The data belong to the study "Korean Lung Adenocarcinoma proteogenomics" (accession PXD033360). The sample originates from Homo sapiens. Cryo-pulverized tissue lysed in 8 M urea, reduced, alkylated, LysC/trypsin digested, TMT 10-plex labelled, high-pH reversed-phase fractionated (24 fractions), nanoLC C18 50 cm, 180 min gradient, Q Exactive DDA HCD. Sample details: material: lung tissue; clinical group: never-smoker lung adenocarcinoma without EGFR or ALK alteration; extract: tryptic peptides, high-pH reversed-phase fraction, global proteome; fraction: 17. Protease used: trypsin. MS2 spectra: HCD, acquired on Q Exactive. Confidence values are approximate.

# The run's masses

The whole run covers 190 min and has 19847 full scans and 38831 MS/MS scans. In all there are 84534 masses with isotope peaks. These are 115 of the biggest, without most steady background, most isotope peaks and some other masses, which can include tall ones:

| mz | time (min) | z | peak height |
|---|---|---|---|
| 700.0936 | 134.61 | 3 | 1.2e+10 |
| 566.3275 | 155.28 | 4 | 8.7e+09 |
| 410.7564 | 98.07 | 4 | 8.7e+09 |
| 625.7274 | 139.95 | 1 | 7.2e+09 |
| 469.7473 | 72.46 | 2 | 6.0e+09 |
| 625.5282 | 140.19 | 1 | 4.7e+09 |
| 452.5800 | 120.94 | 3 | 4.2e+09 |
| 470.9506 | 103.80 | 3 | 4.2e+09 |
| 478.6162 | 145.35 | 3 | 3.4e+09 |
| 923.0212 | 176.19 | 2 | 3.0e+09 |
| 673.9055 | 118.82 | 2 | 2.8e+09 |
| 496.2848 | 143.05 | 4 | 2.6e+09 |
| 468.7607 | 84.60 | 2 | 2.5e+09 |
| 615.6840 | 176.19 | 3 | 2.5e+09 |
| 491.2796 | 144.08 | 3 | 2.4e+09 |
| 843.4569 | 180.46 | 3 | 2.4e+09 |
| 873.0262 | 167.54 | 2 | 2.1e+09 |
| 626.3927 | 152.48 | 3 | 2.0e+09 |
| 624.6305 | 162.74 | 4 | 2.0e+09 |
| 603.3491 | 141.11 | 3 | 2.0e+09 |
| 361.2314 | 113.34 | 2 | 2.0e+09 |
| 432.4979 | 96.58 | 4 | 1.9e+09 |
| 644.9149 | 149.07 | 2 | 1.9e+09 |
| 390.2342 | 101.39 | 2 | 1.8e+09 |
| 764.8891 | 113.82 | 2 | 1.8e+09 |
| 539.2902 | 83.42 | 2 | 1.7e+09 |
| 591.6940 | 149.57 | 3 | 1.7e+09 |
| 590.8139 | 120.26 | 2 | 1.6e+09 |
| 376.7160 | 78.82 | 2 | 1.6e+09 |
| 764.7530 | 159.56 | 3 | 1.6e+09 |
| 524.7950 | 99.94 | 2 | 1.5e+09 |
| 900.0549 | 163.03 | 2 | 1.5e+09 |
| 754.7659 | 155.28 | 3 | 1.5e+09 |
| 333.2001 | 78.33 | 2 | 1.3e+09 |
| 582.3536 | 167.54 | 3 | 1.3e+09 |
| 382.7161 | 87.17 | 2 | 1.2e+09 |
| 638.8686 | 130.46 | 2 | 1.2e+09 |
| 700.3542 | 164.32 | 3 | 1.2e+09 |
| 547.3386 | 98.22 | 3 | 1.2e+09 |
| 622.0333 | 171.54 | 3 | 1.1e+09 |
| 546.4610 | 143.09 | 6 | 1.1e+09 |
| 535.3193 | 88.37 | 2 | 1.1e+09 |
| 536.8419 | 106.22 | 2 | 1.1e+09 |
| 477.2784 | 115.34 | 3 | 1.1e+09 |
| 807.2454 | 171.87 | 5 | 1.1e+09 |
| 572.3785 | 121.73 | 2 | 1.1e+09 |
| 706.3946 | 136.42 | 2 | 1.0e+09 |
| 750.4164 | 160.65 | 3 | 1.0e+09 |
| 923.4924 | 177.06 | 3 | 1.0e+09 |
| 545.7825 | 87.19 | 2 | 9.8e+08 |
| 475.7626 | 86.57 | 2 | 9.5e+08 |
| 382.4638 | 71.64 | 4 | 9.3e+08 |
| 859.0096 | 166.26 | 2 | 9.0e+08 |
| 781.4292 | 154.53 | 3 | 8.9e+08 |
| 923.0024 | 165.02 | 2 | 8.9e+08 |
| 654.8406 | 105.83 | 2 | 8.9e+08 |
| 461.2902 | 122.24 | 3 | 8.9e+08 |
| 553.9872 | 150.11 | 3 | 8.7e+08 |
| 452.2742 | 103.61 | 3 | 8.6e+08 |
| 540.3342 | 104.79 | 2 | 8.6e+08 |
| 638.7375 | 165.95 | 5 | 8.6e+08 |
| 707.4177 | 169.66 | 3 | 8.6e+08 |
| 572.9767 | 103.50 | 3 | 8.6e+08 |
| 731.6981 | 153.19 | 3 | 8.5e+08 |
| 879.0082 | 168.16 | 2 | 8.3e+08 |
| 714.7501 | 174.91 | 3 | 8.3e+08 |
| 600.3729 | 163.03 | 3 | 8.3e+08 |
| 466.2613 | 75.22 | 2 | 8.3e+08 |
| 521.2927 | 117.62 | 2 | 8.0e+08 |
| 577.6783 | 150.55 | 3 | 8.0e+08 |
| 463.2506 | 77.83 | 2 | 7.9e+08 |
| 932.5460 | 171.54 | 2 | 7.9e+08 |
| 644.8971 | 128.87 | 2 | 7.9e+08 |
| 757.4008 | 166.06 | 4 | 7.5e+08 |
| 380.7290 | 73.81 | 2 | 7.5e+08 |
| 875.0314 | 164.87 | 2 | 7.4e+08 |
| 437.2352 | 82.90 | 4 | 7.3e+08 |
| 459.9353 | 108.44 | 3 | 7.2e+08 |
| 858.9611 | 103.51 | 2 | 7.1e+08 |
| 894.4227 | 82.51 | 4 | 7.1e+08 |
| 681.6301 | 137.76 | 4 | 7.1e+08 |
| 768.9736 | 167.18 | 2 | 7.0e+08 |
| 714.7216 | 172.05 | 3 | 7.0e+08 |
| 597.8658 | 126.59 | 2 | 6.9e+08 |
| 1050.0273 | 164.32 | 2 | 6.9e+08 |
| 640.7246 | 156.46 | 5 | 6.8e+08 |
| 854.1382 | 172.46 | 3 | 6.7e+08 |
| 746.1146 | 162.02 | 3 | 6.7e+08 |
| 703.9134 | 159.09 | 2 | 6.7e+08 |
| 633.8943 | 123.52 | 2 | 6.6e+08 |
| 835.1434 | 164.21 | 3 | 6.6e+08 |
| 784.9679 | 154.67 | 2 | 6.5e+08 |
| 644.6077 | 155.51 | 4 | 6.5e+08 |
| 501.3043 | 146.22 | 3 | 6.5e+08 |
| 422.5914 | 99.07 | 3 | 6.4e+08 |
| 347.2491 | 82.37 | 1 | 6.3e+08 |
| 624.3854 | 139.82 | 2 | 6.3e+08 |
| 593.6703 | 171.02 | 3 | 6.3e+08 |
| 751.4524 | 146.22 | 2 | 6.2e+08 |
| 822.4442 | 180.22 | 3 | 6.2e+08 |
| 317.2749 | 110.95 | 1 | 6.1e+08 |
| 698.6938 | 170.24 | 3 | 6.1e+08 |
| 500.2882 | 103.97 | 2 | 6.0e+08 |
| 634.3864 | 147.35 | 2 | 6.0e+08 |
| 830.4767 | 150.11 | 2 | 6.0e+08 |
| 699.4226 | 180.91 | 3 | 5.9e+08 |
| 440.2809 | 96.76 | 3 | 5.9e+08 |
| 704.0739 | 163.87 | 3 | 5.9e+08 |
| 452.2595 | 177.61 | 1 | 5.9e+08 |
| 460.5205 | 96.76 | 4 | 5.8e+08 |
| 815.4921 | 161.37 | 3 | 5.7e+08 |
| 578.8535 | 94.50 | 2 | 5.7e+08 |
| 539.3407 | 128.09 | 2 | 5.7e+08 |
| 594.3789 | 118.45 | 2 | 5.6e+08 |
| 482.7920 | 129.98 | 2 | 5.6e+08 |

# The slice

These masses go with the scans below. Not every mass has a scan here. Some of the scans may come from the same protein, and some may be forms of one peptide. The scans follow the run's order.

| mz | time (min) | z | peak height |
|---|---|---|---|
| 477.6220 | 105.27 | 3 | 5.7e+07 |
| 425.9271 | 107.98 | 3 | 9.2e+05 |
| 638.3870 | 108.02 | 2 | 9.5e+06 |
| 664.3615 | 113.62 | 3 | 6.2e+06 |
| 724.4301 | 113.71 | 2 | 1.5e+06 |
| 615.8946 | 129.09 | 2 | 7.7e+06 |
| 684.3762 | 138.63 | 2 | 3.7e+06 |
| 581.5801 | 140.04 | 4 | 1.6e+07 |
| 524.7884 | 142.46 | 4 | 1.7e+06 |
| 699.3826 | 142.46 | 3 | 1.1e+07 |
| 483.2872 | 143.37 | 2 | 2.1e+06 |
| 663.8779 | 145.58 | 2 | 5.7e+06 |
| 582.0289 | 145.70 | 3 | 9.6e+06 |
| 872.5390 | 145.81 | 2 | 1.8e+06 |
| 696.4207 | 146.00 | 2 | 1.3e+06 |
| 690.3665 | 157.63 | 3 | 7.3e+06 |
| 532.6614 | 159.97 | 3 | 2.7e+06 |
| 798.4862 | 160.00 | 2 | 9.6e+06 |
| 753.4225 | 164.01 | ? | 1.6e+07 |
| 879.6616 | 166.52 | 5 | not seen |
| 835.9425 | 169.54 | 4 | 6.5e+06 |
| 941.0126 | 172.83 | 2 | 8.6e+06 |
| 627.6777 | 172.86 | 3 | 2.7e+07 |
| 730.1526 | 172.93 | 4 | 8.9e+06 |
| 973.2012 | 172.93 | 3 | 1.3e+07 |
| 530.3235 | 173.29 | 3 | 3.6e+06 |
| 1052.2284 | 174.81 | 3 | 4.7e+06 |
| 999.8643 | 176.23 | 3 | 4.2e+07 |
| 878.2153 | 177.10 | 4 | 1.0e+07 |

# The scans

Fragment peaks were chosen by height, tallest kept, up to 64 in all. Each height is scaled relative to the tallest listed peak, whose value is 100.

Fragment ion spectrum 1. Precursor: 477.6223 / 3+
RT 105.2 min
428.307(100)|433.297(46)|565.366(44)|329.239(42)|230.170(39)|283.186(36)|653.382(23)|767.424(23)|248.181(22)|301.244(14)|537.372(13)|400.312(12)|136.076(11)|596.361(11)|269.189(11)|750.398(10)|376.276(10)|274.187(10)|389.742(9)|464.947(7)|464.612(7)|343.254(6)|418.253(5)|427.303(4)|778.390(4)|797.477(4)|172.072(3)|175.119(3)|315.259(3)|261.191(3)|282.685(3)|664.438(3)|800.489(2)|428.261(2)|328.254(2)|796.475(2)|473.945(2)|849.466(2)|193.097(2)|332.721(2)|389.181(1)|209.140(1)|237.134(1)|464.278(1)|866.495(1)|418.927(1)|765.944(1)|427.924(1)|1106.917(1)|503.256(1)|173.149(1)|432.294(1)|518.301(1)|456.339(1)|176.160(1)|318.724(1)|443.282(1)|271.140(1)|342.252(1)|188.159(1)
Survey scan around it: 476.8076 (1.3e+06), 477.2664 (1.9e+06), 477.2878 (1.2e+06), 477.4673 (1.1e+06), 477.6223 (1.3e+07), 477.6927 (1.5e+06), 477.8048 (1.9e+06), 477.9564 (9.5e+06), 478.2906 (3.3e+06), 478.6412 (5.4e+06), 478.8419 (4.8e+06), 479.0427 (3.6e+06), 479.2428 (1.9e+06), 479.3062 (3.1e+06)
Assignments:
- b2, 428.307
- y2, 433.297
- b3, 565.366
- b1, 329.239
- intact tag, 230.170
- b3++, 283.186
- y4, 653.382
- y5, 767.424
- a1, 301.244
- a3, 537.372
- a2, 400.312
- immonium Y, 136.076
- y3, 596.361
- y5-NH3, 750.398
- y1, 376.276
- b5++, 389.742
- b6++, 418.253
- NG internal, 172.072
- b4, 664.438
- y6-NH3, 849.466
- b4++, 332.721
- VH-CO internal, 209.140
- VH internal, 237.134
- y6, 866.495
- VNG internal, 271.140
Proposed peptides:
- [TMT6plex]-VVHVNGYGK[TMT6plex] (prob. 99%)
Source protein: Dihydrolipoyl dehydrogenase, mitochondrial (DLD, P09622)

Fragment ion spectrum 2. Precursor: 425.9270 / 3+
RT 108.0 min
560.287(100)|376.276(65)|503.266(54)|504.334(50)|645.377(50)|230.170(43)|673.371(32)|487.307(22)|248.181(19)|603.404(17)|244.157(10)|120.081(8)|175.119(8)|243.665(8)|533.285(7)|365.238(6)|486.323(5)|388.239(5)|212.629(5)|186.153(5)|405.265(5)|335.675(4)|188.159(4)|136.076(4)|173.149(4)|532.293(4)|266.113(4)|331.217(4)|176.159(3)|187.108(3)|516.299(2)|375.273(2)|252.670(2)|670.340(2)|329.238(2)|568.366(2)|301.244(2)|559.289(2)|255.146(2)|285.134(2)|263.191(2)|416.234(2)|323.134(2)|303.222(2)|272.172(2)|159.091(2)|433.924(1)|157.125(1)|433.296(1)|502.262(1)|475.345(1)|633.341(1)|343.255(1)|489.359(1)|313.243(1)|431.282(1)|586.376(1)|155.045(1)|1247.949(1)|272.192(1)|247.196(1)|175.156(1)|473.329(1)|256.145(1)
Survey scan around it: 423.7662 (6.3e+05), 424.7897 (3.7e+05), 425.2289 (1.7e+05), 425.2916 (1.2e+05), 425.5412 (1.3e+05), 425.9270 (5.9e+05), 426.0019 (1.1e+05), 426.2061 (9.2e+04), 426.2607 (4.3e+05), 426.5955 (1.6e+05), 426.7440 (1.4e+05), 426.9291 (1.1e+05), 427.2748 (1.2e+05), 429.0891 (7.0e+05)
Assignments:
- b4, 560.287
- y1, 376.276
- b3, 503.266
- y2, 504.334
- a5, 645.377
- intact tag, 230.170
- b5, 673.371
- y2-NH3, 487.307
- y3, 603.404
- y2-NH3++, 244.157
- y2-H2O, 486.323
- b2, 388.239
- a4, 532.293
- b1, 331.217
- y2++, 252.670
- a1, 303.222
- y3-NH3, 586.376
Proposed peptides:
- [TMT6plex]-TGDGIVQK[TMT6plex] (prob. 99%)
Source protein: Utrophin (UTRN, P46939)

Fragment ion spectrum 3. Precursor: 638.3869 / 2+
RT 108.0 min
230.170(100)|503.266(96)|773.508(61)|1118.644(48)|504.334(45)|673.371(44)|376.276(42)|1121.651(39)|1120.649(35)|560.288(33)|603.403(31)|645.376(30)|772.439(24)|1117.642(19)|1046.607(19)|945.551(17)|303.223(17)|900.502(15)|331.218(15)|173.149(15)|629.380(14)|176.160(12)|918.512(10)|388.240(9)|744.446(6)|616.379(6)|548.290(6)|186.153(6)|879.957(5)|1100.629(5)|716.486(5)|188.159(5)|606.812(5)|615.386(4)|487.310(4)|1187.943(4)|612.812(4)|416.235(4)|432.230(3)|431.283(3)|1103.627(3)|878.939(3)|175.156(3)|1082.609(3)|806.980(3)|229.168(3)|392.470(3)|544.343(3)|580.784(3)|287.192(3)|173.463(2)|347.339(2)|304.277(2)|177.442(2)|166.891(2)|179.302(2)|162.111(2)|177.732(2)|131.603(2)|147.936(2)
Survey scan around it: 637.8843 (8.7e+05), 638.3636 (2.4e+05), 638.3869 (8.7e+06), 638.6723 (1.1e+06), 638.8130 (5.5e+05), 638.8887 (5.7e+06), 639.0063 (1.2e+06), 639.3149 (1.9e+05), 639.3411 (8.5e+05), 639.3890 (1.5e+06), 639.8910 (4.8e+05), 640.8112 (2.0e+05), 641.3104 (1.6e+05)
Same neutral mass as scan 2, at another charge and at about the same time. Shared peaks include scan 2's b1, b2, b3, b4, b5, y1, y2 and y3.
Assignments:
- intact tag, 230.170
- b3, 503.266
- y5, 773.508
- y2, 504.334
- b5, 673.371
- y1, 376.276
- b4, 560.288
- y3, 603.403
- a5, 645.376
- b6, 772.439
- y7, 945.551
- a1, 303.223
- b7, 900.502
- b1, 331.218
- precursor-H2O++, 629.380
- b2, 388.240
- a6, 744.446
- y4, 716.486
- y2-NH3, 487.310
Proposed peptides:
- [TMT6plex]-TGDGIVQK[TMT6plex] (prob. 99%)
Source protein: Utrophin (UTRN, P46939)

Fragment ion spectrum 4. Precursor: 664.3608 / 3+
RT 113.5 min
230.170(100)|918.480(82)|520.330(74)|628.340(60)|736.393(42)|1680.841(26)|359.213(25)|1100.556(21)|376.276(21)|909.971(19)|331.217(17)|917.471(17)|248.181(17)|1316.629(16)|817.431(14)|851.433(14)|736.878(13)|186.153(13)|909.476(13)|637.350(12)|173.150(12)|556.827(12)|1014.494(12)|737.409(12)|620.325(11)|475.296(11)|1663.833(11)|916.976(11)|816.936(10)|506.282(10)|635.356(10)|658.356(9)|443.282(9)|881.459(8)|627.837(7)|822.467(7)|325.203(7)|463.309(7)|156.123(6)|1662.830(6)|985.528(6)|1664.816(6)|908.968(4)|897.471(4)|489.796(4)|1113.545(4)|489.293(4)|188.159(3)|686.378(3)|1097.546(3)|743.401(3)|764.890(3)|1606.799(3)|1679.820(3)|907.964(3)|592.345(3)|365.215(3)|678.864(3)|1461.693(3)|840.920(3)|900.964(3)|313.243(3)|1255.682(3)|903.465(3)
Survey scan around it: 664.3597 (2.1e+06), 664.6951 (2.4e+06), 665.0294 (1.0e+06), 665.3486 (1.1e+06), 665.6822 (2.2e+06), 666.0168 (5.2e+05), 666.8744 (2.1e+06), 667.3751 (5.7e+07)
Assignments:
- intact tag, 230.170
- y3, 520.330
- b6++, 628.340
- b1, 359.213
- y1, 376.276
- a1, 331.217
- y10++ isotope, 817.431
- y6, 851.433
- y7, 1014.494
- b3, 620.325
- y10++, 816.936
- b2, 506.282
- y4, 635.356
- precursor-H2O+++, 658.356
- y2, 463.309
- b4++ isotope, 489.796
- b4++, 489.293
- y8++, 686.378
- y9++, 743.401
- b9++, 764.890
- b7++, 678.864
- b6, 1255.682
Proposed peptides:
- [TMT6plex]-EFNK[TMT6plex]YDTDGSK[TMT6plex] (prob. 99%)
Source protein: Actin-related protein 3 (ACTR3, P61158)

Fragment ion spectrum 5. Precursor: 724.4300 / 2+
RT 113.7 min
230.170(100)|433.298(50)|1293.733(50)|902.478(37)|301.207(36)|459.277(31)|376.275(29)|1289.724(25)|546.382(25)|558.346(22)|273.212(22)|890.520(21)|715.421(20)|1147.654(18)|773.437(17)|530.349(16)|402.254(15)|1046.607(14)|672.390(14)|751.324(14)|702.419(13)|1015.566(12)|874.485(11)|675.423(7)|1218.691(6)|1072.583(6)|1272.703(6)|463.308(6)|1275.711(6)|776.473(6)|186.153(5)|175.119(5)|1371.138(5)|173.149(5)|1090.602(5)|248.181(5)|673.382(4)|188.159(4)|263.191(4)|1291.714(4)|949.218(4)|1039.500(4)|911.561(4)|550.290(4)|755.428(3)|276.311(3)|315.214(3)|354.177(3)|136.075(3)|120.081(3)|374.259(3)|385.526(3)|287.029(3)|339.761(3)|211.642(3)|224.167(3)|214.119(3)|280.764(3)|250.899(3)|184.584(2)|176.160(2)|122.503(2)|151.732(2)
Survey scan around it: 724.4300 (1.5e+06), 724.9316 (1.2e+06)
Assignments:
- intact tag, 230.170
- y2, 433.298
- b7, 902.478
- b1, 301.207
- b3, 459.277
- y1, 376.275
- y3, 546.382
- b4, 558.346
- a1, 273.212
- y6, 890.520
- precursor-H2O++, 715.421
- y9, 1147.654
- b6, 773.437
- a4, 530.349
- b2, 402.254
- y8, 1046.607
- b5, 672.390
- b8, 1015.566
- a7, 874.485
- y4, 675.423
- b9, 1072.583
- y5, 776.473
- b6-H2O, 755.428
- a2, 374.259
- VN internal, 214.119
Proposed peptides:
- [TMT6plex]-ATGVNTEIGK[TMT6plex] (prob. 99%)
Source protein: Sarcoplasmic/endoplasmic reticulum calcium ATPase 2 (ATP2A2, P16615)

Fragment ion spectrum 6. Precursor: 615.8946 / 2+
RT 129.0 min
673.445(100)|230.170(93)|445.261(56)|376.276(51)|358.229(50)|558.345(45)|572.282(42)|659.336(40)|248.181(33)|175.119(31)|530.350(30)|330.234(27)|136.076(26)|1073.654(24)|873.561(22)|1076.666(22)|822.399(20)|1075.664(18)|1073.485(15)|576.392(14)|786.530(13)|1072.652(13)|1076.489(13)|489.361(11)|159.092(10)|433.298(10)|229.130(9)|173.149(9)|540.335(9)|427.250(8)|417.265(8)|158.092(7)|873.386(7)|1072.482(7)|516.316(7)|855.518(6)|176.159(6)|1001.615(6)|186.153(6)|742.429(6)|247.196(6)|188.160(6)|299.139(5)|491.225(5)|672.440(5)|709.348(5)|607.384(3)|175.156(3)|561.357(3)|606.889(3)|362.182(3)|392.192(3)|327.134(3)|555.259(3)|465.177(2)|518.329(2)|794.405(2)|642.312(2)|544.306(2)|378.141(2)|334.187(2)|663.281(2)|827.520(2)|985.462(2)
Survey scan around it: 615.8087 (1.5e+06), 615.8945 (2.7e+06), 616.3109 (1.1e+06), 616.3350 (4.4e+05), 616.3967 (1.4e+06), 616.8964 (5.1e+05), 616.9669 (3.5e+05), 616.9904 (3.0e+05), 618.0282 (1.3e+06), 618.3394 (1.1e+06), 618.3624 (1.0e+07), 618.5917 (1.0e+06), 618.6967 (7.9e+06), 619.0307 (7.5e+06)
Assignments:
- y4, 673.445
- intact tag, 230.170
- b2, 445.261
- y1, 376.276
- b1, 358.229
- b3, 558.345
- a3, 530.350
- a1, 330.234
- y6, 873.561
- y3, 576.392
- y5, 786.530
- y2, 489.361
- b3-H2O, 540.335
- b2-H2O, 427.250
- a2, 417.265
- b6, 855.518
- b5, 742.429
- precursor-NH3++, 607.384
- precursor-H2O++, 606.889
- a6, 827.520
Proposed peptides:
- [TMT6plex]-QSLPSLK[TMT6plex] (prob. 99%)
Source protein: Utrophin (UTRN, P46939)
Probably mixed in: [TMT6plex]-QWDYYAR, charge 2, m/z 615.81; its peaks: y1 175.119, b2 544.306, y4 572.282, b3 659.336, b4 822.399, y6 873.386, b5 985.462

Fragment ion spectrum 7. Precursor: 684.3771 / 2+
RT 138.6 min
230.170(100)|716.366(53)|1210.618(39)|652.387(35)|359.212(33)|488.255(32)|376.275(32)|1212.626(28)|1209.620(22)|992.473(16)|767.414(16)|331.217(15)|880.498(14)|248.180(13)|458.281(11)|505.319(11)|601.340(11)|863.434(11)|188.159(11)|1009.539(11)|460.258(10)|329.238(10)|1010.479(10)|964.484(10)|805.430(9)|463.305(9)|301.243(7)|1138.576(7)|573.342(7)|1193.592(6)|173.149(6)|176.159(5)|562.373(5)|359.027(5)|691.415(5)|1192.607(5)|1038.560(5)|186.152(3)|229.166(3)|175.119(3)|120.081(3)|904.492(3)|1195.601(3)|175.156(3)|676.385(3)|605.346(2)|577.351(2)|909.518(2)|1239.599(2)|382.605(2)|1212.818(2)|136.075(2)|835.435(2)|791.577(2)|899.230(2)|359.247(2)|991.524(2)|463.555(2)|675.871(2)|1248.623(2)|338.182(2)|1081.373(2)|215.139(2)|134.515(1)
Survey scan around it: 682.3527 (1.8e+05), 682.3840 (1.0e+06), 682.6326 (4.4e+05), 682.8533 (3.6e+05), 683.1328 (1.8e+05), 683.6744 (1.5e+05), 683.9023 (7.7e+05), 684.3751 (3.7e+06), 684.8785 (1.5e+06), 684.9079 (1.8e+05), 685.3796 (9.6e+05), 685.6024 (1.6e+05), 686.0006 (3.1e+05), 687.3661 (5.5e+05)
Assignments:
- intact tag, 230.170
- b4, 716.366
- y3, 652.387
- b1, 359.212
- b2, 488.255
- y1, 376.275
- b6, 992.473
- y4, 767.414
- a1, 331.217
- y5, 880.498
- y2, 505.319
- b3, 601.340
- b5, 863.434
- y6, 1009.539
- a2, 460.258
- a6, 964.484
- a3, 573.342
- immonium F, 120.081
- a5, 835.435
- y1-NH3, 359.247
- y6-H2O, 991.524
Proposed peptides:
- [TMT6plex]-EEIDFEK[TMT6plex] (prob. 99%)
Source protein: Superkiller complex protein 2 (SKIC2, Q15477)

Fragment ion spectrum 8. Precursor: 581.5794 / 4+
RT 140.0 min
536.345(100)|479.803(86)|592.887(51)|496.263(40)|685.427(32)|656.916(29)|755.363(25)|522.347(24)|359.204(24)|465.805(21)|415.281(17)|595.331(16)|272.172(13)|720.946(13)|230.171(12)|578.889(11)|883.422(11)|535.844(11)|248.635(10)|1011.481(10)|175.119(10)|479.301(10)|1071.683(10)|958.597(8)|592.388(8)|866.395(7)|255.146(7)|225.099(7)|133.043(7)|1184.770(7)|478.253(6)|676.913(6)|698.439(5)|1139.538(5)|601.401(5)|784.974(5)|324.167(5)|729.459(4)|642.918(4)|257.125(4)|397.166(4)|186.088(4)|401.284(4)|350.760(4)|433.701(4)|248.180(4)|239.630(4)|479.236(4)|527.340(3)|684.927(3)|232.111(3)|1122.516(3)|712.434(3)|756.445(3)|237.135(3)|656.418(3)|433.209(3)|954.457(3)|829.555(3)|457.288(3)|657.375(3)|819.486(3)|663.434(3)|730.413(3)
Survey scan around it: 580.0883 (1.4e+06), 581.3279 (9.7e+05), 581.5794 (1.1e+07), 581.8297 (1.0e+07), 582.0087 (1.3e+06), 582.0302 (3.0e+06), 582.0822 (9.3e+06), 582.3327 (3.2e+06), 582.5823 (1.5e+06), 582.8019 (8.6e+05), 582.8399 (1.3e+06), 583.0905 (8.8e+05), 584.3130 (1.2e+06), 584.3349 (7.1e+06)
Assignments:
- b5++, 536.345
- b4++, 479.803
- b6++, 592.887
- y4, 496.263
- b8++, 685.427
- b7++, 656.916
- y6, 755.363
- y3, 359.204
- b3++, 415.281
- y5, 595.331
- y2, 272.172
- b9++, 720.946
- intact tag, 230.171
- y7, 883.422
- y4++, 248.635
- y9, 1011.481
- y1, 175.119
- b5, 1071.683
- b4, 958.597
- y7-NH3, 866.395
- y2-NH3, 255.146
- HS internal, 225.099
- immonium C(cam), 133.043
- b6, 1184.770
- y4-H2O, 478.253
- b8-NH3++, 676.913
- y10, 1139.538
- b10++, 784.974
- VHS internal, 324.167
- QGA internal, 257.125
- C[Carbamidomethyl]VH internal, 397.166
- QG internal, 186.088
- b2++, 350.760
- y7-NH3++, 433.701
- y4-H2O++, 239.630
- y4-NH3, 479.236
- b5-H2O++, 527.340
- y10-NH3, 1122.516
- b9-NH3++, 712.434
- VH internal, 237.135
- y7-H2O++, 433.209
- y8, 954.457
- b3, 829.555
Proposed peptides:
- [TMT6plex]-K[TMT6plex]LEELIQGAQC[Carbamidomethyl]VHSPR (prob. 99%)
Source protein: Superkiller complex protein 2 (SKIC2, Q15477)

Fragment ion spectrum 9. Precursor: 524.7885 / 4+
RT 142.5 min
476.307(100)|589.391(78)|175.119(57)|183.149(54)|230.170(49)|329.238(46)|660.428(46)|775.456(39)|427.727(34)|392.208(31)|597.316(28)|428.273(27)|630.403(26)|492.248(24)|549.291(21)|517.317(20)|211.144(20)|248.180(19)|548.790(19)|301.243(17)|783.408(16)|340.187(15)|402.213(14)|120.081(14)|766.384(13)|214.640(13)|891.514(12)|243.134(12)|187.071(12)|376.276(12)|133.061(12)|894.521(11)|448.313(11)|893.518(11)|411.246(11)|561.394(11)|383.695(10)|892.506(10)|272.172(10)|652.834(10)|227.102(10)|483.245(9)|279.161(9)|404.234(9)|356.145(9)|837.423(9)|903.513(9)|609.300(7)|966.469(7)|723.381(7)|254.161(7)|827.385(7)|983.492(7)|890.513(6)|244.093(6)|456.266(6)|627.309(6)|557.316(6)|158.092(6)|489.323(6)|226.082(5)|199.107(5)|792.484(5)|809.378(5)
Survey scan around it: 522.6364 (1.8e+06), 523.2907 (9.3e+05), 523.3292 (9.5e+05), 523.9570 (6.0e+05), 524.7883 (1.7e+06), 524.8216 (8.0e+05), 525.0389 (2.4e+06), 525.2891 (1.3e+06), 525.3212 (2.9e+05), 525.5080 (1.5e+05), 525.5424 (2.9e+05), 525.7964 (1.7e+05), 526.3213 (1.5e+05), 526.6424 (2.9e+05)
Assignments:
- b2, 476.307
- b3, 589.391
- y1, 175.119
- PI-CO internal, 183.149
- intact tag, 230.170
- b1, 329.238
- b4, 660.428
- b5, 775.456
- y7++, 427.727
- y6++, 392.208
- y10++, 597.316
- y3, 428.273
- y8++, 492.248
- y9++ isotope, 549.291
- PI internal, 211.144
- y9++, 548.790
- a1, 301.243
- y6, 783.408
- PIE internal, 340.187
- immonium F, 120.081
- y6-NH3, 766.384
- y3++, 214.640
- IE internal, 243.134
- AD internal, 187.071
- a2, 448.313
- y3-NH3, 411.246
- a3, 561.394
- y6-NH3++, 383.695
- y11-NH3++, 652.834
- PE internal, 227.102
- y8-H2O++, 483.245
- y4++, 279.161
- PEE internal, 356.145
- y7-NH3, 837.423
- b6, 903.513
- PEEPR internal, 609.300
- y8-NH3, 966.469
- PR internal, 254.161
- y8, 983.492
- DQ internal, 244.093
- y4, 557.316
- y1-NH3, 158.092
- PE-CO internal, 199.107
Proposed peptides:
- [TMT6plex]-VFLADQPIEAPEEPRR (prob. 99%)
Source protein: Utrophin (UTRN, P46939)

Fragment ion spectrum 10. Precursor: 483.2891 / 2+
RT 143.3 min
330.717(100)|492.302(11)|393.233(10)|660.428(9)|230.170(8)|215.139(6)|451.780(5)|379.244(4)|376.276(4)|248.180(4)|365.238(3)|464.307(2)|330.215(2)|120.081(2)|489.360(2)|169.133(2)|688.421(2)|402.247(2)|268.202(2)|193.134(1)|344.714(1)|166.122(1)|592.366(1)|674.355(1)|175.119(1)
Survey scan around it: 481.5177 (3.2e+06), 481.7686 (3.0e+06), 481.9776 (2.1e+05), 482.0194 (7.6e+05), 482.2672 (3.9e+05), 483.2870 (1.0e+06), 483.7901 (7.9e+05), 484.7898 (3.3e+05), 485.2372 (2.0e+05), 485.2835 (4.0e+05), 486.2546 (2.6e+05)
Assignments: none made
Proposed peptides: no peptide assigned

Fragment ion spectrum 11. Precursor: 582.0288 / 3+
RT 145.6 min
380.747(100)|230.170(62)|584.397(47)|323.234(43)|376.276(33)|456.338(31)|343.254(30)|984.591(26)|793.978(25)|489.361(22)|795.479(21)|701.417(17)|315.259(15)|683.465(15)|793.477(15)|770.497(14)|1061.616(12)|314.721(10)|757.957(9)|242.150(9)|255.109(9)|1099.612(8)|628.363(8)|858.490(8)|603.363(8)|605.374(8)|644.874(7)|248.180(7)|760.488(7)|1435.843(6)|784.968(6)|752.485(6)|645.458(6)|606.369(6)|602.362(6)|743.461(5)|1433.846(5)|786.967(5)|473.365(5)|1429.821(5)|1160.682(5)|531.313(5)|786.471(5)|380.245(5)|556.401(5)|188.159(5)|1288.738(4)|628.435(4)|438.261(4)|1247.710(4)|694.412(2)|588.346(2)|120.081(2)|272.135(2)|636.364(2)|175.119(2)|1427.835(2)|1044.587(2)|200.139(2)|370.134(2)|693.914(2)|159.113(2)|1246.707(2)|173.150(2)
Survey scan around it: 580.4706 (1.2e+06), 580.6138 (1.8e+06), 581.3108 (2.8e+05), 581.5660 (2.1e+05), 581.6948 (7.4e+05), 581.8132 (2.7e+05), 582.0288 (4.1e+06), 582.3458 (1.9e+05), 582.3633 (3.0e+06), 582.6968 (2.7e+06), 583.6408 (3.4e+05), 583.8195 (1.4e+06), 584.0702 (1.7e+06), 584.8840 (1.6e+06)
Assignments:
- y4++, 380.747
- intact tag, 230.170
- b3, 584.397
- y3++, 323.234
- y1, 376.276
- b2, 456.338
- b1, 343.254
- b7, 984.591
- y2, 489.361
- y10++, 701.417
- a1, 315.259
- b4, 683.465
- b5, 770.497
- y7, 1061.616
- y3-NH3++, 314.721
- LQ internal, 242.150
- b8, 1099.612
- b9++, 628.363
- y5-NH3, 858.490
- y9++, 644.874
- y4, 760.488
- b5-H2O, 752.485
- y3, 645.458
- y4-NH3, 743.461
- y8, 1160.682
- y7++, 531.313
- a3, 556.401
- y9, 1288.738
- y3-NH3, 628.435
- y5++, 438.261
- DR internal, 272.135
- y9-NH3++, 636.364
- y7-NH3, 1044.587
Proposed peptides:
- [TMT6plex]-LLQVSVDDRLK[TMT6plex] (prob. 99%)
Source protein: Utrophin (UTRN, P46939)

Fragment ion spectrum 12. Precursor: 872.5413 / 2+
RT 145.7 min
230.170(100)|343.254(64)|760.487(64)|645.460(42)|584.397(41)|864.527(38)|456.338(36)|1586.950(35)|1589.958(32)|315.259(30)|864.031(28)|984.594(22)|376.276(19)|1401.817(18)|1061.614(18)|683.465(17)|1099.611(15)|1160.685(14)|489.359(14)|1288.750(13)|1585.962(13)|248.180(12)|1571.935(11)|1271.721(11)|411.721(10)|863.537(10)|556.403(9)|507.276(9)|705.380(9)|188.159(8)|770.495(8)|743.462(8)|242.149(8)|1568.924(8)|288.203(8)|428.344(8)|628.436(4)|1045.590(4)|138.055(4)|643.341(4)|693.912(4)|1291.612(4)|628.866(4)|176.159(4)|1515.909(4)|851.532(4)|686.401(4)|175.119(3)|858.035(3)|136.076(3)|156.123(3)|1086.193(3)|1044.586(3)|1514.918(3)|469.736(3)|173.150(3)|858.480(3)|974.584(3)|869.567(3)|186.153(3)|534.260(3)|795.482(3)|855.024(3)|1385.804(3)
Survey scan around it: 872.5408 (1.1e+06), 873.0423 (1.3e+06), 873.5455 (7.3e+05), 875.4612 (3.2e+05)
The same neutral mass as scan 11, in a different charge state and at about the same time. The peaks in common include that scan's b8, y1, y2, y3, y4, y7, y8 and y9.
Assignments:
- intact tag, 230.170
- b1, 343.254
- y4, 760.487
- y3, 645.460
- b3, 584.397
- precursor-NH3++ isotope, 864.527
- b2, 456.338
- a1, 315.259
- precursor-NH3++, 864.031
- b7, 984.594
- y1, 376.276
- y10, 1401.817
- y7, 1061.614
- b4, 683.465
- b8, 1099.611
- y8, 1160.685
- y2, 489.359
- y9, 1288.750
- y9-NH3, 1271.721
- precursor-H2O++, 863.537
- a3, 556.403
- b5, 770.495
- y4-NH3, 743.462
- LQ internal, 242.149
- a2, 428.344
- y3-NH3, 628.436
- y7-NH3, 1044.586
- y5-NH3, 858.480
- y6, 974.584
- b6, 869.567
Proposed peptides:
- [TMT6plex]-LLQVSVDDRLK[TMT6plex] (prob. 99%)
Source protein: Utrophin (UTRN, P46939)

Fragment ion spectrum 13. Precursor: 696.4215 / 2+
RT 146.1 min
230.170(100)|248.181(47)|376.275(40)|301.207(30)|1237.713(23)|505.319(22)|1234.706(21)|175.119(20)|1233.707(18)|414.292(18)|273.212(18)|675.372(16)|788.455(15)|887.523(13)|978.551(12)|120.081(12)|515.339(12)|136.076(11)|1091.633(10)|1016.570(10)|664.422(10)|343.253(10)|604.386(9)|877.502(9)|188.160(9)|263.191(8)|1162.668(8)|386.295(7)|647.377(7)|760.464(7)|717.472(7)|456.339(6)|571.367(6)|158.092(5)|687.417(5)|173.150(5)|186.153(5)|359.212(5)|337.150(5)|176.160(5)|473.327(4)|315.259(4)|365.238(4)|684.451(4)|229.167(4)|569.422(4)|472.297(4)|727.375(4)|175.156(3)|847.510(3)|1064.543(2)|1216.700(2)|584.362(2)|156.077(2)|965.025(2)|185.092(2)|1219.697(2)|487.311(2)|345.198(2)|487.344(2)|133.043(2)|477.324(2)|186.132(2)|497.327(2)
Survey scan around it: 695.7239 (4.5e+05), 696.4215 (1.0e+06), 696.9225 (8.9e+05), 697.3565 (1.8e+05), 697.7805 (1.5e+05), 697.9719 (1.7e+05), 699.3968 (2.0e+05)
Assignments:
- intact tag, 230.170
- y1, 376.275
- b1, 301.207
- y2, 505.319
- b2, 414.292
- a1, 273.212
- b4, 675.372
- b5, 788.455
- b6, 887.523
- y6, 978.551
- b3, 515.339
- y7, 1091.633
- b7, 1016.570
- y3, 604.386
- y5, 877.502
- a2, 386.295
- a4, 647.377
- a5, 760.464
- y4, 717.472
- precursor-H2O++, 687.417
- y2-H2O, 487.311
- a3, 487.344
- immonium C(cam), 133.043
- b3-H2O, 497.327
Proposed peptides:
- [TMT6plex]-ALTC[Carbamidomethyl]LVEK[TMT6plex] (prob. 99%)
Source protein: Sarcoplasmic/endoplasmic reticulum calcium ATPase 2 (ATP2A2, P16615) (or a close relative)

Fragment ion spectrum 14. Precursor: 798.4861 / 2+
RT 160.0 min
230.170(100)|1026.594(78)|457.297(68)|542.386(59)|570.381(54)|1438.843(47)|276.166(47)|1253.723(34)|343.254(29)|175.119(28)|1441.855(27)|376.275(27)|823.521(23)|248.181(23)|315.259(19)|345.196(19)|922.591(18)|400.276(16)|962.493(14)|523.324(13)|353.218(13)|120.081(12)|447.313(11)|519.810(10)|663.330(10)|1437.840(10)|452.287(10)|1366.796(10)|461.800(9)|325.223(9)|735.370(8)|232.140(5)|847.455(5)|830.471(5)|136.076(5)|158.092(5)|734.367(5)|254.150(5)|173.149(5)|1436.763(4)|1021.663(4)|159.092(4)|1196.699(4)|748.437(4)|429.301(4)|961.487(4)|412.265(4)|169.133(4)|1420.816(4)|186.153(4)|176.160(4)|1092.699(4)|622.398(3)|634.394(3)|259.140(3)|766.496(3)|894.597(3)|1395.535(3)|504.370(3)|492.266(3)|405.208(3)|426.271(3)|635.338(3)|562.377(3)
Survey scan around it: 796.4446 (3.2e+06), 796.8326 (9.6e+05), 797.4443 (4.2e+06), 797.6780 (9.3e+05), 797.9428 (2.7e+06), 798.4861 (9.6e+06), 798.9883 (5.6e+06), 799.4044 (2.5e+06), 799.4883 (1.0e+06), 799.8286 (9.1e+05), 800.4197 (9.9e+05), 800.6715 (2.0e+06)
Assignments:
- intact tag, 230.170
- y10, 1026.594
- b3, 457.297
- a4, 542.386
- b4, 570.381
- y2, 276.166
- y13, 1253.723
- b1, 343.254
- y1, 175.119
- b7, 823.521
- a1, 315.259
- b8, 922.591
- b2, 400.276
- PVGVVA internal, 523.324
- PVGV internal, 353.218
- PVGVV internal, 452.287
- y8, 830.471
- y1-NH3, 158.092
- PVG internal, 254.150
- b9, 1021.663
- y12, 1196.699
- a3, 429.301
- b10, 1092.699
- y2-NH3, 259.140
- b6, 766.496
- a8, 894.597
- y3, 405.208
Proposed peptides:
- [TMT6plex]-LGGIPVGVVAVETR (prob. 99%)
Source protein: Acetyl-CoA carboxylase 1 (ACACA, Q13085)

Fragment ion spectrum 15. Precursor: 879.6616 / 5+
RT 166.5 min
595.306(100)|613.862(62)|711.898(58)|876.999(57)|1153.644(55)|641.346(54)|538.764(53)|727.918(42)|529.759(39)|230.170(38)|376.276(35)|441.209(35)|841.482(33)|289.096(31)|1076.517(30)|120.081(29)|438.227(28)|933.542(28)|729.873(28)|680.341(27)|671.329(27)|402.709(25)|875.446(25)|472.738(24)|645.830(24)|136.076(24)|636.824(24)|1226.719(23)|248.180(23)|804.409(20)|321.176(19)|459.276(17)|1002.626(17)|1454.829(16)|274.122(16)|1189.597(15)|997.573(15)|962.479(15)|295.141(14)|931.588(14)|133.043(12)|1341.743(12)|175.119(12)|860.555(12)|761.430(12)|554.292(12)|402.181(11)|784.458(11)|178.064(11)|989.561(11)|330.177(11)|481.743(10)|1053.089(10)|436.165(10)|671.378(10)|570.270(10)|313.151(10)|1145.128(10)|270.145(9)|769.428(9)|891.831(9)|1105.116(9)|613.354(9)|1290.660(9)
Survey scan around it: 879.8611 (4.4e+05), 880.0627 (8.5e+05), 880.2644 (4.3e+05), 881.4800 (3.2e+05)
Assignments:
- y9++, 613.862
- y14++, 876.999
- y19++, 1153.644
- b4-CH4SO, 641.346
- y11++, 727.918
- intact tag, 230.170
- y1, 376.276
- PSQQ internal, 441.209
- y13++, 841.482
- b8-CH4SO, 1076.517
- immonium F, 120.081
- y15++, 933.542
- b6-CH4SO, 875.446
- immonium Y, 136.076
- y9, 1226.719
- b5-CH4SO, 804.409
- y7, 1002.626
- y11, 1454.829
- y16++, 997.573
- b7-CH4SO, 962.479
- PSQ-H2O internal, 295.141
- y6, 931.588
- immonium C(cam), 133.043
- y10, 1341.743
- y5, 860.555
- PSQQI internal, 554.292
- LC[Carbamidomethyl]Q internal, 402.181
- y12++, 784.458
- y17-NH3++, 1053.089
- C[Carbamidomethyl]QF internal, 436.165
- y10++, 671.378
- PSQ internal, 313.151
- y19-NH3++, 1145.128
- y19+++, 769.428
- y18++, 1105.116
- b10-CH4SO, 1290.660
Proposed peptides:
- [TMT6plex]-EM[Oxidation]AQYASNITSVLC[Carbamidomethyl]QFPSQQIANILDSHAATLNRK[TMT6plex] (prob. 90%)
Source protein: Acetyl-CoA carboxylase 1 (ACACA, Q13085)

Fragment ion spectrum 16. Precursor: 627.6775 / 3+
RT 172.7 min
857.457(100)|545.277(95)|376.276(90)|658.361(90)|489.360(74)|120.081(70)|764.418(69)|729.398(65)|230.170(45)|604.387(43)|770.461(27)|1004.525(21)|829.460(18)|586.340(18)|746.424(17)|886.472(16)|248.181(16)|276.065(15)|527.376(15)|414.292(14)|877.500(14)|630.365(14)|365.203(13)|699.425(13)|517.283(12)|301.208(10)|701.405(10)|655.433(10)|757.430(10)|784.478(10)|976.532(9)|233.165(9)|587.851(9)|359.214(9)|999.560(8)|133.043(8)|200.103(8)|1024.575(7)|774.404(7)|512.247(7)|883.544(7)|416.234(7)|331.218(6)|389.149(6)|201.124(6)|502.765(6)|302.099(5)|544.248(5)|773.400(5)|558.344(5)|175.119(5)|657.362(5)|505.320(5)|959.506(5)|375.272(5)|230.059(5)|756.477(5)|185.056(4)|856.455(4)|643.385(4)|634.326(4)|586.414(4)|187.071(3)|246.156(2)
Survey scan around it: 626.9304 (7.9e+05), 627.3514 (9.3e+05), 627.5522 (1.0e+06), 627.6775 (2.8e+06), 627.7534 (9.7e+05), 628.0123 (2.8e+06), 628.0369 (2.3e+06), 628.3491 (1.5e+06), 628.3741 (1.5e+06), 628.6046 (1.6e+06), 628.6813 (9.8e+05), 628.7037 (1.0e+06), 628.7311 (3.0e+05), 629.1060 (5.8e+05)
Assignments:
- b6, 857.457
- b3, 545.277
- y1, 376.276
- b4, 658.361
- y2, 489.360
- immonium F, 120.081
- y4, 764.418
- b5, 729.398
- intact tag, 230.170
- y3, 604.387
- b7, 1004.525
- a6, 829.460
- C[Carbamidomethyl]D internal, 276.065
- y5, 877.500
- a4, 630.365
- a3, 517.283
- a5, 701.405
- a7, 976.532
- b1, 359.214
- immonium C(cam), 133.043
- AQ internal, 200.103
- y6, 1024.575
- b2, 416.234
- a1, 331.218
- LC[Carbamidomethyl]D internal, 389.149
- GE internal, 187.071
Proposed peptides:
- [TMT6plex]-EGEIAQFLC[Carbamidomethyl]DIK[TMT6plex] (prob. 99%)
Source protein: AH receptor-interacting protein (AIP, O00170)

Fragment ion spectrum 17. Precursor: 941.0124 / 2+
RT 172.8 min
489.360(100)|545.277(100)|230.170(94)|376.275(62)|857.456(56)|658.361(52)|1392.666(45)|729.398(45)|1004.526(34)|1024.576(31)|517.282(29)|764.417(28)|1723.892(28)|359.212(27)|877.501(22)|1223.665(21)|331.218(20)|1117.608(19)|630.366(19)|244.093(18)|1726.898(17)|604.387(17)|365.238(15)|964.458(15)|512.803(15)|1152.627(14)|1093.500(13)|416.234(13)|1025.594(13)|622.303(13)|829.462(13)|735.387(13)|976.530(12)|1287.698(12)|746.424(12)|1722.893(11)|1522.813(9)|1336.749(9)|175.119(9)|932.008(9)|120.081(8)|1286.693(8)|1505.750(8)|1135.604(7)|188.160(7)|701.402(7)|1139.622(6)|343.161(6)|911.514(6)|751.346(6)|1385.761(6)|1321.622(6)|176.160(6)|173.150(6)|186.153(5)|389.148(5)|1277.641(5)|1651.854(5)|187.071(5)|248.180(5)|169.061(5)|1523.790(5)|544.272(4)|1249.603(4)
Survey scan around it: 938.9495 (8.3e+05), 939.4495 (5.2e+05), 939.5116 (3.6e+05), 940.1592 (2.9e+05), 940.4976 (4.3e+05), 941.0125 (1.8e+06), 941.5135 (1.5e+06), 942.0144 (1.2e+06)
Same neutral mass as scan 16, at another charge and at about the same time. Shared peaks include scan 16's b6, b7, y1, y2, y3, y4, y5 and y6.
Assignments:
- y2, 489.360
- b3, 545.277
- intact tag, 230.170
- y1, 376.275
- b6, 857.456
- b4, 658.361
- b10, 1392.666
- b5, 729.398
- b7, 1004.526
- y6, 1024.576
- a3, 517.282
- y4, 764.417
- b1, 359.212
- y5, 877.501
- y8, 1223.665
- a1, 331.218
- b8, 1117.608
- a4, 630.366
- y3, 604.387
- y7, 1152.627
- b2, 416.234
- a6, 829.462
- a7, 976.530
- y11, 1522.813
- y9, 1336.749
- precursor-H2O++, 932.008
- immonium F, 120.081
- b11, 1505.750
- y7-NH3, 1135.604
- a5, 701.402
- LC[Carbamidomethyl]D internal, 389.148
- b9, 1277.641
- GE internal, 187.071
- GE-H2O internal, 169.061
Proposed peptides:
- [TMT6plex]-EGEIAQFLC[Carbamidomethyl]DIK[TMT6plex] (prob. 99%)
Source protein: AH receptor-interacting protein (AIP, O00170)

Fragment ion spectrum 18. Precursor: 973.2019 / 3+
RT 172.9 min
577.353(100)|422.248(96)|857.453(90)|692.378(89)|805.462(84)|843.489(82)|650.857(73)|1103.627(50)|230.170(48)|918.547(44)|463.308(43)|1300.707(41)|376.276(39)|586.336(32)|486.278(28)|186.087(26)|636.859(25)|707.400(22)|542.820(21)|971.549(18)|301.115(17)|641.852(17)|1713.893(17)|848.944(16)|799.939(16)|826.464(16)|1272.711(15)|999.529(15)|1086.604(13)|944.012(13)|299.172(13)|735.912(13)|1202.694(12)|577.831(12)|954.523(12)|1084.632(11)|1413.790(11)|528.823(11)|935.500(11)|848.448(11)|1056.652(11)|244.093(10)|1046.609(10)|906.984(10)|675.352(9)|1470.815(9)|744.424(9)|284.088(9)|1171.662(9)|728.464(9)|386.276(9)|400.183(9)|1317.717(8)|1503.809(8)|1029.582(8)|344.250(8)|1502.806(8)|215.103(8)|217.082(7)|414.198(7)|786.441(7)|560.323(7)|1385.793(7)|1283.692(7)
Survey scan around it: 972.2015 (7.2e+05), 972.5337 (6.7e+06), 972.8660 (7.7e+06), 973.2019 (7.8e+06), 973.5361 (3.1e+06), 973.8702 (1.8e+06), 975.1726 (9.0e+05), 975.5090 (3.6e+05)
Assignments:
- y3, 577.353
- b5++, 422.248
- b13++, 857.453
- y4, 692.378
- y5, 805.462
- b5, 843.489
- b9++, 650.857
- y8, 1103.627
- intact tag, 230.170
- y6, 918.547
- y2, 463.308
- b9, 1300.707
- y1, 376.276
- b8++, 586.336
- b6++, 486.278
- GQ internal, 186.087
- b10++, 707.400
- b7++, 542.820
- b6, 971.549
- GQD internal, 301.115
- b9-H2O++, 641.852
- b13, 1713.893
- b13-NH3++, 848.944
- b12++, 799.939
- b5-NH3, 826.464
- a9, 1272.711
- b16++, 999.529
- y8-NH3, 1086.604
- IGQ internal, 299.172
- b11++, 735.912
- y9, 1202.694
- b6-NH3, 954.523
- b7, 1084.632
- b10, 1413.790
- b15++, 935.500
- b13-H2O++, 848.448
- DQ internal, 244.093
- y7, 1046.609
- b14++, 906.984
- y4-NH3, 675.352
- b11, 1470.815
- b8, 1171.662
- b4, 728.464
- b1, 386.276
- GQDV internal, 400.183
- y10, 1317.717
- y12 isotope, 1503.809
- y7-NH3, 1029.582
- y12, 1502.806
- DV internal, 215.103
- SE internal, 217.082
- IGQD internal, 414.198
- y3-NH3, 560.323
- a10, 1385.793
Proposed peptides:
- [TMT6plex]-RQTLDQLSEIGQDVGQLLDNSK[TMT6plex] selected as M+2 (prob. 99%)
Source protein: Utrophin (UTRN, P46939)

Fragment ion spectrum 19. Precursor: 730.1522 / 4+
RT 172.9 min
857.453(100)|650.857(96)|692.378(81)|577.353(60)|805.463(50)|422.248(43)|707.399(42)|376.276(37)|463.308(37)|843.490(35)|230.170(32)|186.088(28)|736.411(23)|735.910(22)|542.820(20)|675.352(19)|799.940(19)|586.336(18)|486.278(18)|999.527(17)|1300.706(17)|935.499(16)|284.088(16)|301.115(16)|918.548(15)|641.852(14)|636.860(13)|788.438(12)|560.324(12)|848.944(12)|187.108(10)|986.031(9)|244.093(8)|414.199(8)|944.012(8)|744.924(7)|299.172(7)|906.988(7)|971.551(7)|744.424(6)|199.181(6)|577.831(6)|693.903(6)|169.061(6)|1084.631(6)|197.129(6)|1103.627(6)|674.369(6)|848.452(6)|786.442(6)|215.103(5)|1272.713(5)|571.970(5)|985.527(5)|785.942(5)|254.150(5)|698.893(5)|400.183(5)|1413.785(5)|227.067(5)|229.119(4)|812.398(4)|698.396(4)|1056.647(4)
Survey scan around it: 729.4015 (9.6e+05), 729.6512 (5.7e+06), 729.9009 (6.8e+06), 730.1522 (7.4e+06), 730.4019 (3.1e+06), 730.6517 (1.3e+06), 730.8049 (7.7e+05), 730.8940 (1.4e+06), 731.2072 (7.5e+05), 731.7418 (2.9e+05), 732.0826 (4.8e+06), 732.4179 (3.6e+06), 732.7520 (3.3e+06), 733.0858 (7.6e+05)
Assignments:
- b13++, 857.453
- b9++, 650.857
- y4, 692.378
- y3, 577.353
- y5, 805.463
- b5++, 422.248
- b10++, 707.399
- y1, 376.276
- y2, 463.308
- b5, 843.490
- intact tag, 230.170
- GQ internal, 186.088
- b11++ isotope, 736.411
- b11++, 735.910
- b7++, 542.820
- y4-NH3, 675.352
- b12++, 799.940
- b8++, 586.336
- b6++, 486.278
- b16++, 999.527
- b9, 1300.706
- b15++, 935.499
- GQD internal, 301.115
- y6, 918.548
- b9-H2O++, 641.852
- y5-NH3, 788.438
- y3-NH3, 560.324
- b13-NH3++, 848.944
- DV-CO internal, 187.108
- DQ internal, 244.093
- IGQD internal, 414.199
- IGQ internal, 299.172
- b14++, 906.988
- b6, 971.551
- b7, 1084.631
- y8, 1103.627
- y4-H2O, 674.369
- b13-H2O++, 848.452
- DV internal, 215.103
- a9, 1272.713
- b10-H2O++ isotope, 698.893
- GQDV internal, 400.183
- b10, 1413.785
- LD internal, 229.119
- b10-H2O++, 698.396
Proposed peptides:
- [TMT6plex]-RQTLDQLSEIGQDVGQLLDNSK[TMT6plex] selected as M+2 (prob. 99%)
Source protein: Utrophin (UTRN, P46939)

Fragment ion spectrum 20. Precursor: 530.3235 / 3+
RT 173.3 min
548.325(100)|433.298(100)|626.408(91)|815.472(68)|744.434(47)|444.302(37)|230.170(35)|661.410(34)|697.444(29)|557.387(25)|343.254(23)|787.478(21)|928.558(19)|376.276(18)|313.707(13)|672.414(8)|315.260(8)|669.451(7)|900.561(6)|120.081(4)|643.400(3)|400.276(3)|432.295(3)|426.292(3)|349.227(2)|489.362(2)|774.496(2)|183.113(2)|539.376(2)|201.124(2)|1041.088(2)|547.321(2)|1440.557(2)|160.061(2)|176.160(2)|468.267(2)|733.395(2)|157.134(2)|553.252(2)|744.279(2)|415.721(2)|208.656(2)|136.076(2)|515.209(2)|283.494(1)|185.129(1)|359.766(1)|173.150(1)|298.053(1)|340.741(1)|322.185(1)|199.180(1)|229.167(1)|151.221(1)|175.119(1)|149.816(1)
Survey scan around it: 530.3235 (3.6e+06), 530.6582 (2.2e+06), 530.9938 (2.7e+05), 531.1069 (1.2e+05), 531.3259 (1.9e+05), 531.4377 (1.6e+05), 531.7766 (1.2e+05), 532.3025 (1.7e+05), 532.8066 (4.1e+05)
Assignments: none made
Proposed peptides: no confident match

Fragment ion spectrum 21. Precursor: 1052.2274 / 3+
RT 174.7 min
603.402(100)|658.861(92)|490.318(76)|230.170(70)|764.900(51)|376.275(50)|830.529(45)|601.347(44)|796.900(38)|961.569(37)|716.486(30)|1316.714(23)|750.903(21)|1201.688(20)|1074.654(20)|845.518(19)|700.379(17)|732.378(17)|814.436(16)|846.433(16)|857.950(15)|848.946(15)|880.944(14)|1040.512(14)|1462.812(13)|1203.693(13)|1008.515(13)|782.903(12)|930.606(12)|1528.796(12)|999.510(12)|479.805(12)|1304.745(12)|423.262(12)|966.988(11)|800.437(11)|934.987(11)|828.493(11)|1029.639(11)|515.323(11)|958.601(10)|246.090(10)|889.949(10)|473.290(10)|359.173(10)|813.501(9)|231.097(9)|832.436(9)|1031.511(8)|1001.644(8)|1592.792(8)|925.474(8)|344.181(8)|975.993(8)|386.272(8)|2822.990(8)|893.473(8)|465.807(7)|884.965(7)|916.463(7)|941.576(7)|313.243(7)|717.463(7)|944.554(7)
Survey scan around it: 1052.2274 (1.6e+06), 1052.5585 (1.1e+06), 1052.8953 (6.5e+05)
Assignments:
- y3, 603.402
- b10++, 658.861
- y2, 490.318
- intact tag, 230.170
- y1, 376.275
- y5, 830.529
- b9++, 601.347
- b12++, 796.900
- y6, 961.569
- y4, 716.486
- b10, 1316.714
- b9, 1201.688
- y7, 1074.654
- b5, 845.518
- b11++, 732.378
- b13++, 846.433
- b14-H2O++, 880.944
- b17++, 1040.512
- y11, 1462.812
- y8, 1203.693
- a6, 930.606
- b12-CH4SO, 1528.796
- b6++, 479.805
- y9, 1304.745
- b5++, 423.262
- b16-H2O++, 966.988
- b5-NH3, 828.493
- b7, 1029.639
- b7++, 515.323
- b6, 958.601
- MN internal, 246.090
- b14++, 889.949
- y2-NH3, 473.290
- LMN internal, 359.173
- y5-NH3, 813.501
- TE internal, 231.097
- b17-H2O++, 1031.511
- a7, 1001.644
- b12, 1592.792
- b15++, 925.474
- TEL internal, 344.181
- b16++, 975.993
- b1, 386.272
- b15-H2O++, 916.463
- b6-NH3, 941.576
- b4, 717.463
Proposed peptides:
- [TMT6plex]-RLFAQLAGDDM[Oxidation]EVSATELMNILNK[TMT6plex] selected as M+1 (prob. 99%)
Source protein: Calpain small subunit 1 (CAPNS1, P04632)

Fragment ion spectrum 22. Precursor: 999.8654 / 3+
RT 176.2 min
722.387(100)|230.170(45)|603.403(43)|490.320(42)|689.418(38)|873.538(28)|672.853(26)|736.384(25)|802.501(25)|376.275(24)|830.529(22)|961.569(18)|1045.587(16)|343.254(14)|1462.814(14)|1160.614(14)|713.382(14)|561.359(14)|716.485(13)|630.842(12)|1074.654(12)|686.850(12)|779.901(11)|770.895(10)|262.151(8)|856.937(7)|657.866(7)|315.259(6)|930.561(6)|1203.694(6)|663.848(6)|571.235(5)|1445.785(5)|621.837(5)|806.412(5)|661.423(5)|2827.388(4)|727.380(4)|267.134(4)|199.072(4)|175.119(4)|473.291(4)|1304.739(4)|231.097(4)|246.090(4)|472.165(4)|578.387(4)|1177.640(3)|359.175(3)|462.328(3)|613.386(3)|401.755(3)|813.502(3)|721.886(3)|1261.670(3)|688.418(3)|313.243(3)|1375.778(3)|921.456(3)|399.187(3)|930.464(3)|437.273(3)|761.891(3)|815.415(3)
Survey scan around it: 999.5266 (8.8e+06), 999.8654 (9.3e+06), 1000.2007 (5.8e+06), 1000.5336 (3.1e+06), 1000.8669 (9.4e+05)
Assignments:
- intact tag, 230.170
- y3, 603.403
- b2, 490.320
- b4, 689.418
- b6, 873.538
- b5, 802.501
- y1, 376.275
- y5, 830.529
- y6, 961.569
- b8, 1045.587
- b1, 343.254
- y11, 1462.814
- b9, 1160.614
- b3, 561.359
- y4, 716.485
- y7, 1074.654
- a1, 315.259
- b7, 930.561
- y8, 1203.694
- y11-NH3, 1445.785
- a4, 661.423
- y2-NH3, 473.291
- y9, 1304.739
- TE internal, 231.097
- MN internal, 246.090
- LMN internal, 359.175
- a2, 462.328
- y5-NH3, 813.502
- y10, 1375.778
Proposed peptides:
- [TMT6plex]-LFAQLAGDDM[Oxidation]EVSATELMNILNK[TMT6plex] (prob. 99%)
Source protein: Calpain small subunit 1 (CAPNS1, P04632)

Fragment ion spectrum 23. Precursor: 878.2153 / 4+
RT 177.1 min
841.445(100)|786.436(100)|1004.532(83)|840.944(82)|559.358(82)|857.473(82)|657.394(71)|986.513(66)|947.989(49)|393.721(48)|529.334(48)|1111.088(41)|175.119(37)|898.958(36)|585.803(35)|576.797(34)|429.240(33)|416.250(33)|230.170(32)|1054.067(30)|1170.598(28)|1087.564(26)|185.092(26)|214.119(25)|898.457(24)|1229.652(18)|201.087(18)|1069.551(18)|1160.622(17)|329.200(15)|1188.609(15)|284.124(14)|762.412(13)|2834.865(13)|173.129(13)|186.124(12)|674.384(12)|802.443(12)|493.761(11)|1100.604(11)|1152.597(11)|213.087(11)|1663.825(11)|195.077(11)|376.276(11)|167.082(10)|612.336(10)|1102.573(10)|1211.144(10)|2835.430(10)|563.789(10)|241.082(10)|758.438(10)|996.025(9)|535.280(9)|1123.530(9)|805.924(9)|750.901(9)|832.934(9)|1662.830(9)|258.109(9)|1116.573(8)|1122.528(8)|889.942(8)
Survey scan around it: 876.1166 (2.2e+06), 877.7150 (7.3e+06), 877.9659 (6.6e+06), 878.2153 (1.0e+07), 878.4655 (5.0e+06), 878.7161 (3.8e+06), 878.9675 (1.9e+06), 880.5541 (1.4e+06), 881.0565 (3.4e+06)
Assignments:
- y15++ isotope, 841.445
- b4, 786.436
- y18++, 1004.532
- y15++, 840.944
- y5, 559.358
- b5, 857.473
- b3, 657.394
- b6, 986.513
- y17++, 947.989
- b2, 529.334
- y20++, 1111.088
- y1, 175.119
- y16++ isotope, 898.958
- b1, 416.250
- intact tag, 230.170
- y19++, 1054.067
- b8-H2O, 1170.598
- b7, 1087.564
- VN internal, 214.119
- y16++, 898.457
- y11, 1229.652
- EA internal, 201.087
- b7-H2O, 1069.551
- y21++, 1160.622
- b8, 1188.609
- VN-CO internal, 186.124
- y6, 674.384
- y7, 802.443
- y10, 1100.604
- y20-NH3++, 1102.573
- y22++, 1211.144
- a4, 758.438
- y18-NH3++, 996.025
- QE internal, 258.109
- y16-NH3++, 889.942
Proposed peptides:
- [TMT6plex]-WIQEAETTVNVLVDASHRENALQDSILAR selected as M+2 (prob. 99%)
Source protein: Utrophin (UTRN, P46939)

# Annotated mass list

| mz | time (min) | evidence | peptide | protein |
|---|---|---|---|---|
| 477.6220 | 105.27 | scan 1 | [TMT6plex]-VVHVNGYGK[TMT6plex] | DLD |
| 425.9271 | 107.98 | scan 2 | [TMT6plex]-TGDGIVQK[TMT6plex] | UTRN |
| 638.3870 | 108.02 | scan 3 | [TMT6plex]-TGDGIVQK[TMT6plex] | UTRN |
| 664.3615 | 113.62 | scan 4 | [TMT6plex]-EFNK[TMT6plex]YDTDGSK[TMT6plex] | ACTR3 |
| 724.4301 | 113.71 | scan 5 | [TMT6plex]-ATGVNTEIGK[TMT6plex] | ATP2A2 |
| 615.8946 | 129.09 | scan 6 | [TMT6plex]-QSLPSLK[TMT6plex] | UTRN |
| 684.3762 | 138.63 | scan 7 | [TMT6plex]-EEIDFEK[TMT6plex] | SKIC2 |
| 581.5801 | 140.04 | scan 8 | [TMT6plex]-K[TMT6plex]LEELIQGAQC[Carbamidomethyl]VHSPR | SKIC2 |
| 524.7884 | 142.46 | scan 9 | [TMT6plex]-VFLADQPIEAPEEPRR | UTRN |
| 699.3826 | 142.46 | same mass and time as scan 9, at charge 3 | [TMT6plex]-VFLADQPIEAPEEPRR | UTRN |
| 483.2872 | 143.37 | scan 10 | unknown | - |
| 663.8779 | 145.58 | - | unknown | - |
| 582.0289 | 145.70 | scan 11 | [TMT6plex]-LLQVSVDDRLK[TMT6plex] | UTRN |
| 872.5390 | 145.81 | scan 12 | [TMT6plex]-LLQVSVDDRLK[TMT6plex] | UTRN |
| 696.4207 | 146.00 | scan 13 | [TMT6plex]-ALTC[Carbamidomethyl]LVEK[TMT6plex] | ATP2A2 (or a close relative) |
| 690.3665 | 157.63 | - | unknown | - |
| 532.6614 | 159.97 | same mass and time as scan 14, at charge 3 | [TMT6plex]-LGGIPVGVVAVETR | ACACA |
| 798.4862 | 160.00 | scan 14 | [TMT6plex]-LGGIPVGVVAVETR | ACACA |
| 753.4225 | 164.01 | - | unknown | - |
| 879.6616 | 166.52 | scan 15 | [TMT6plex]-EM[Oxidation]AQYASNITSVLC[Carbamidomethyl]QFPSQQIANILDSHAATLNRK[TMT6plex] | ACACA |
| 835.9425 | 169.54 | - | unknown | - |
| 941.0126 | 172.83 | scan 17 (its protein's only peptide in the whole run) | [TMT6plex]-EGEIAQFLC[Carbamidomethyl]DIK[TMT6plex] | AIP (rests on one peptide) |
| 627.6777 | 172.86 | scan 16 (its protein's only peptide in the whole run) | [TMT6plex]-EGEIAQFLC[Carbamidomethyl]DIK[TMT6plex] | AIP (rests on one peptide) |
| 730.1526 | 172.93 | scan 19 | [TMT6plex]-RQTLDQLSEIGQDVGQLLDNSK[TMT6plex] selected as M+2 | UTRN |
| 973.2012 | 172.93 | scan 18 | [TMT6plex]-RQTLDQLSEIGQDVGQLLDNSK[TMT6plex] selected as M+2 | UTRN |
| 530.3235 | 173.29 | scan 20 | unknown | - |
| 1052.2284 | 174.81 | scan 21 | [TMT6plex]-RLFAQLAGDDM[Oxidation]EVSATELMNILNK[TMT6plex] selected as M+1 | CAPNS1 |
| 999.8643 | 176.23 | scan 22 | [TMT6plex]-LFAQLAGDDM[Oxidation]EVSATELMNILNK[TMT6plex] | CAPNS1 |
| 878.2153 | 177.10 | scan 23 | [TMT6plex]-WIQEAETTVNVLVDASHRENALQDSILAR selected as M+2 | UTRN |

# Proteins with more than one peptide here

- Scans 2, 3, 6, 9, 11, 12, 18, 19 and 23: 6 peptides of Utrophin (UTRN, P46939). These scans cover residues 584-605, 832-838, 2038-2045, 2458-2486, 2625-2640 and 2783-2793 of its 3433 residues.
- Scans 5 and 13: 2 peptides of Sarcoplasmic/endoplasmic reticulum calcium ATPase 2 (ATP2A2, P16615). These scans cover residues 225-234 and 444-451 of its 1042 residues. 1 of the peptides could also come from a close relative.
- Scans 7 and 8: 2 peptides of Superkiller complex protein 2 (SKIC2, Q15477). These scans cover residues 175-181 and 1004-1019 of its 1246 residues.
- Scans 14 and 15: 2 peptides of Acetyl-CoA carboxylase 1 (ACACA, Q13085). These scans cover residues 921-955 and 1978-1991 of its 2346 residues.
- Scans 21 and 22: 2 peptides of Calpain small subunit 1 (CAPNS1, P04632). These scans cover residues 103-126 of its 268 residues.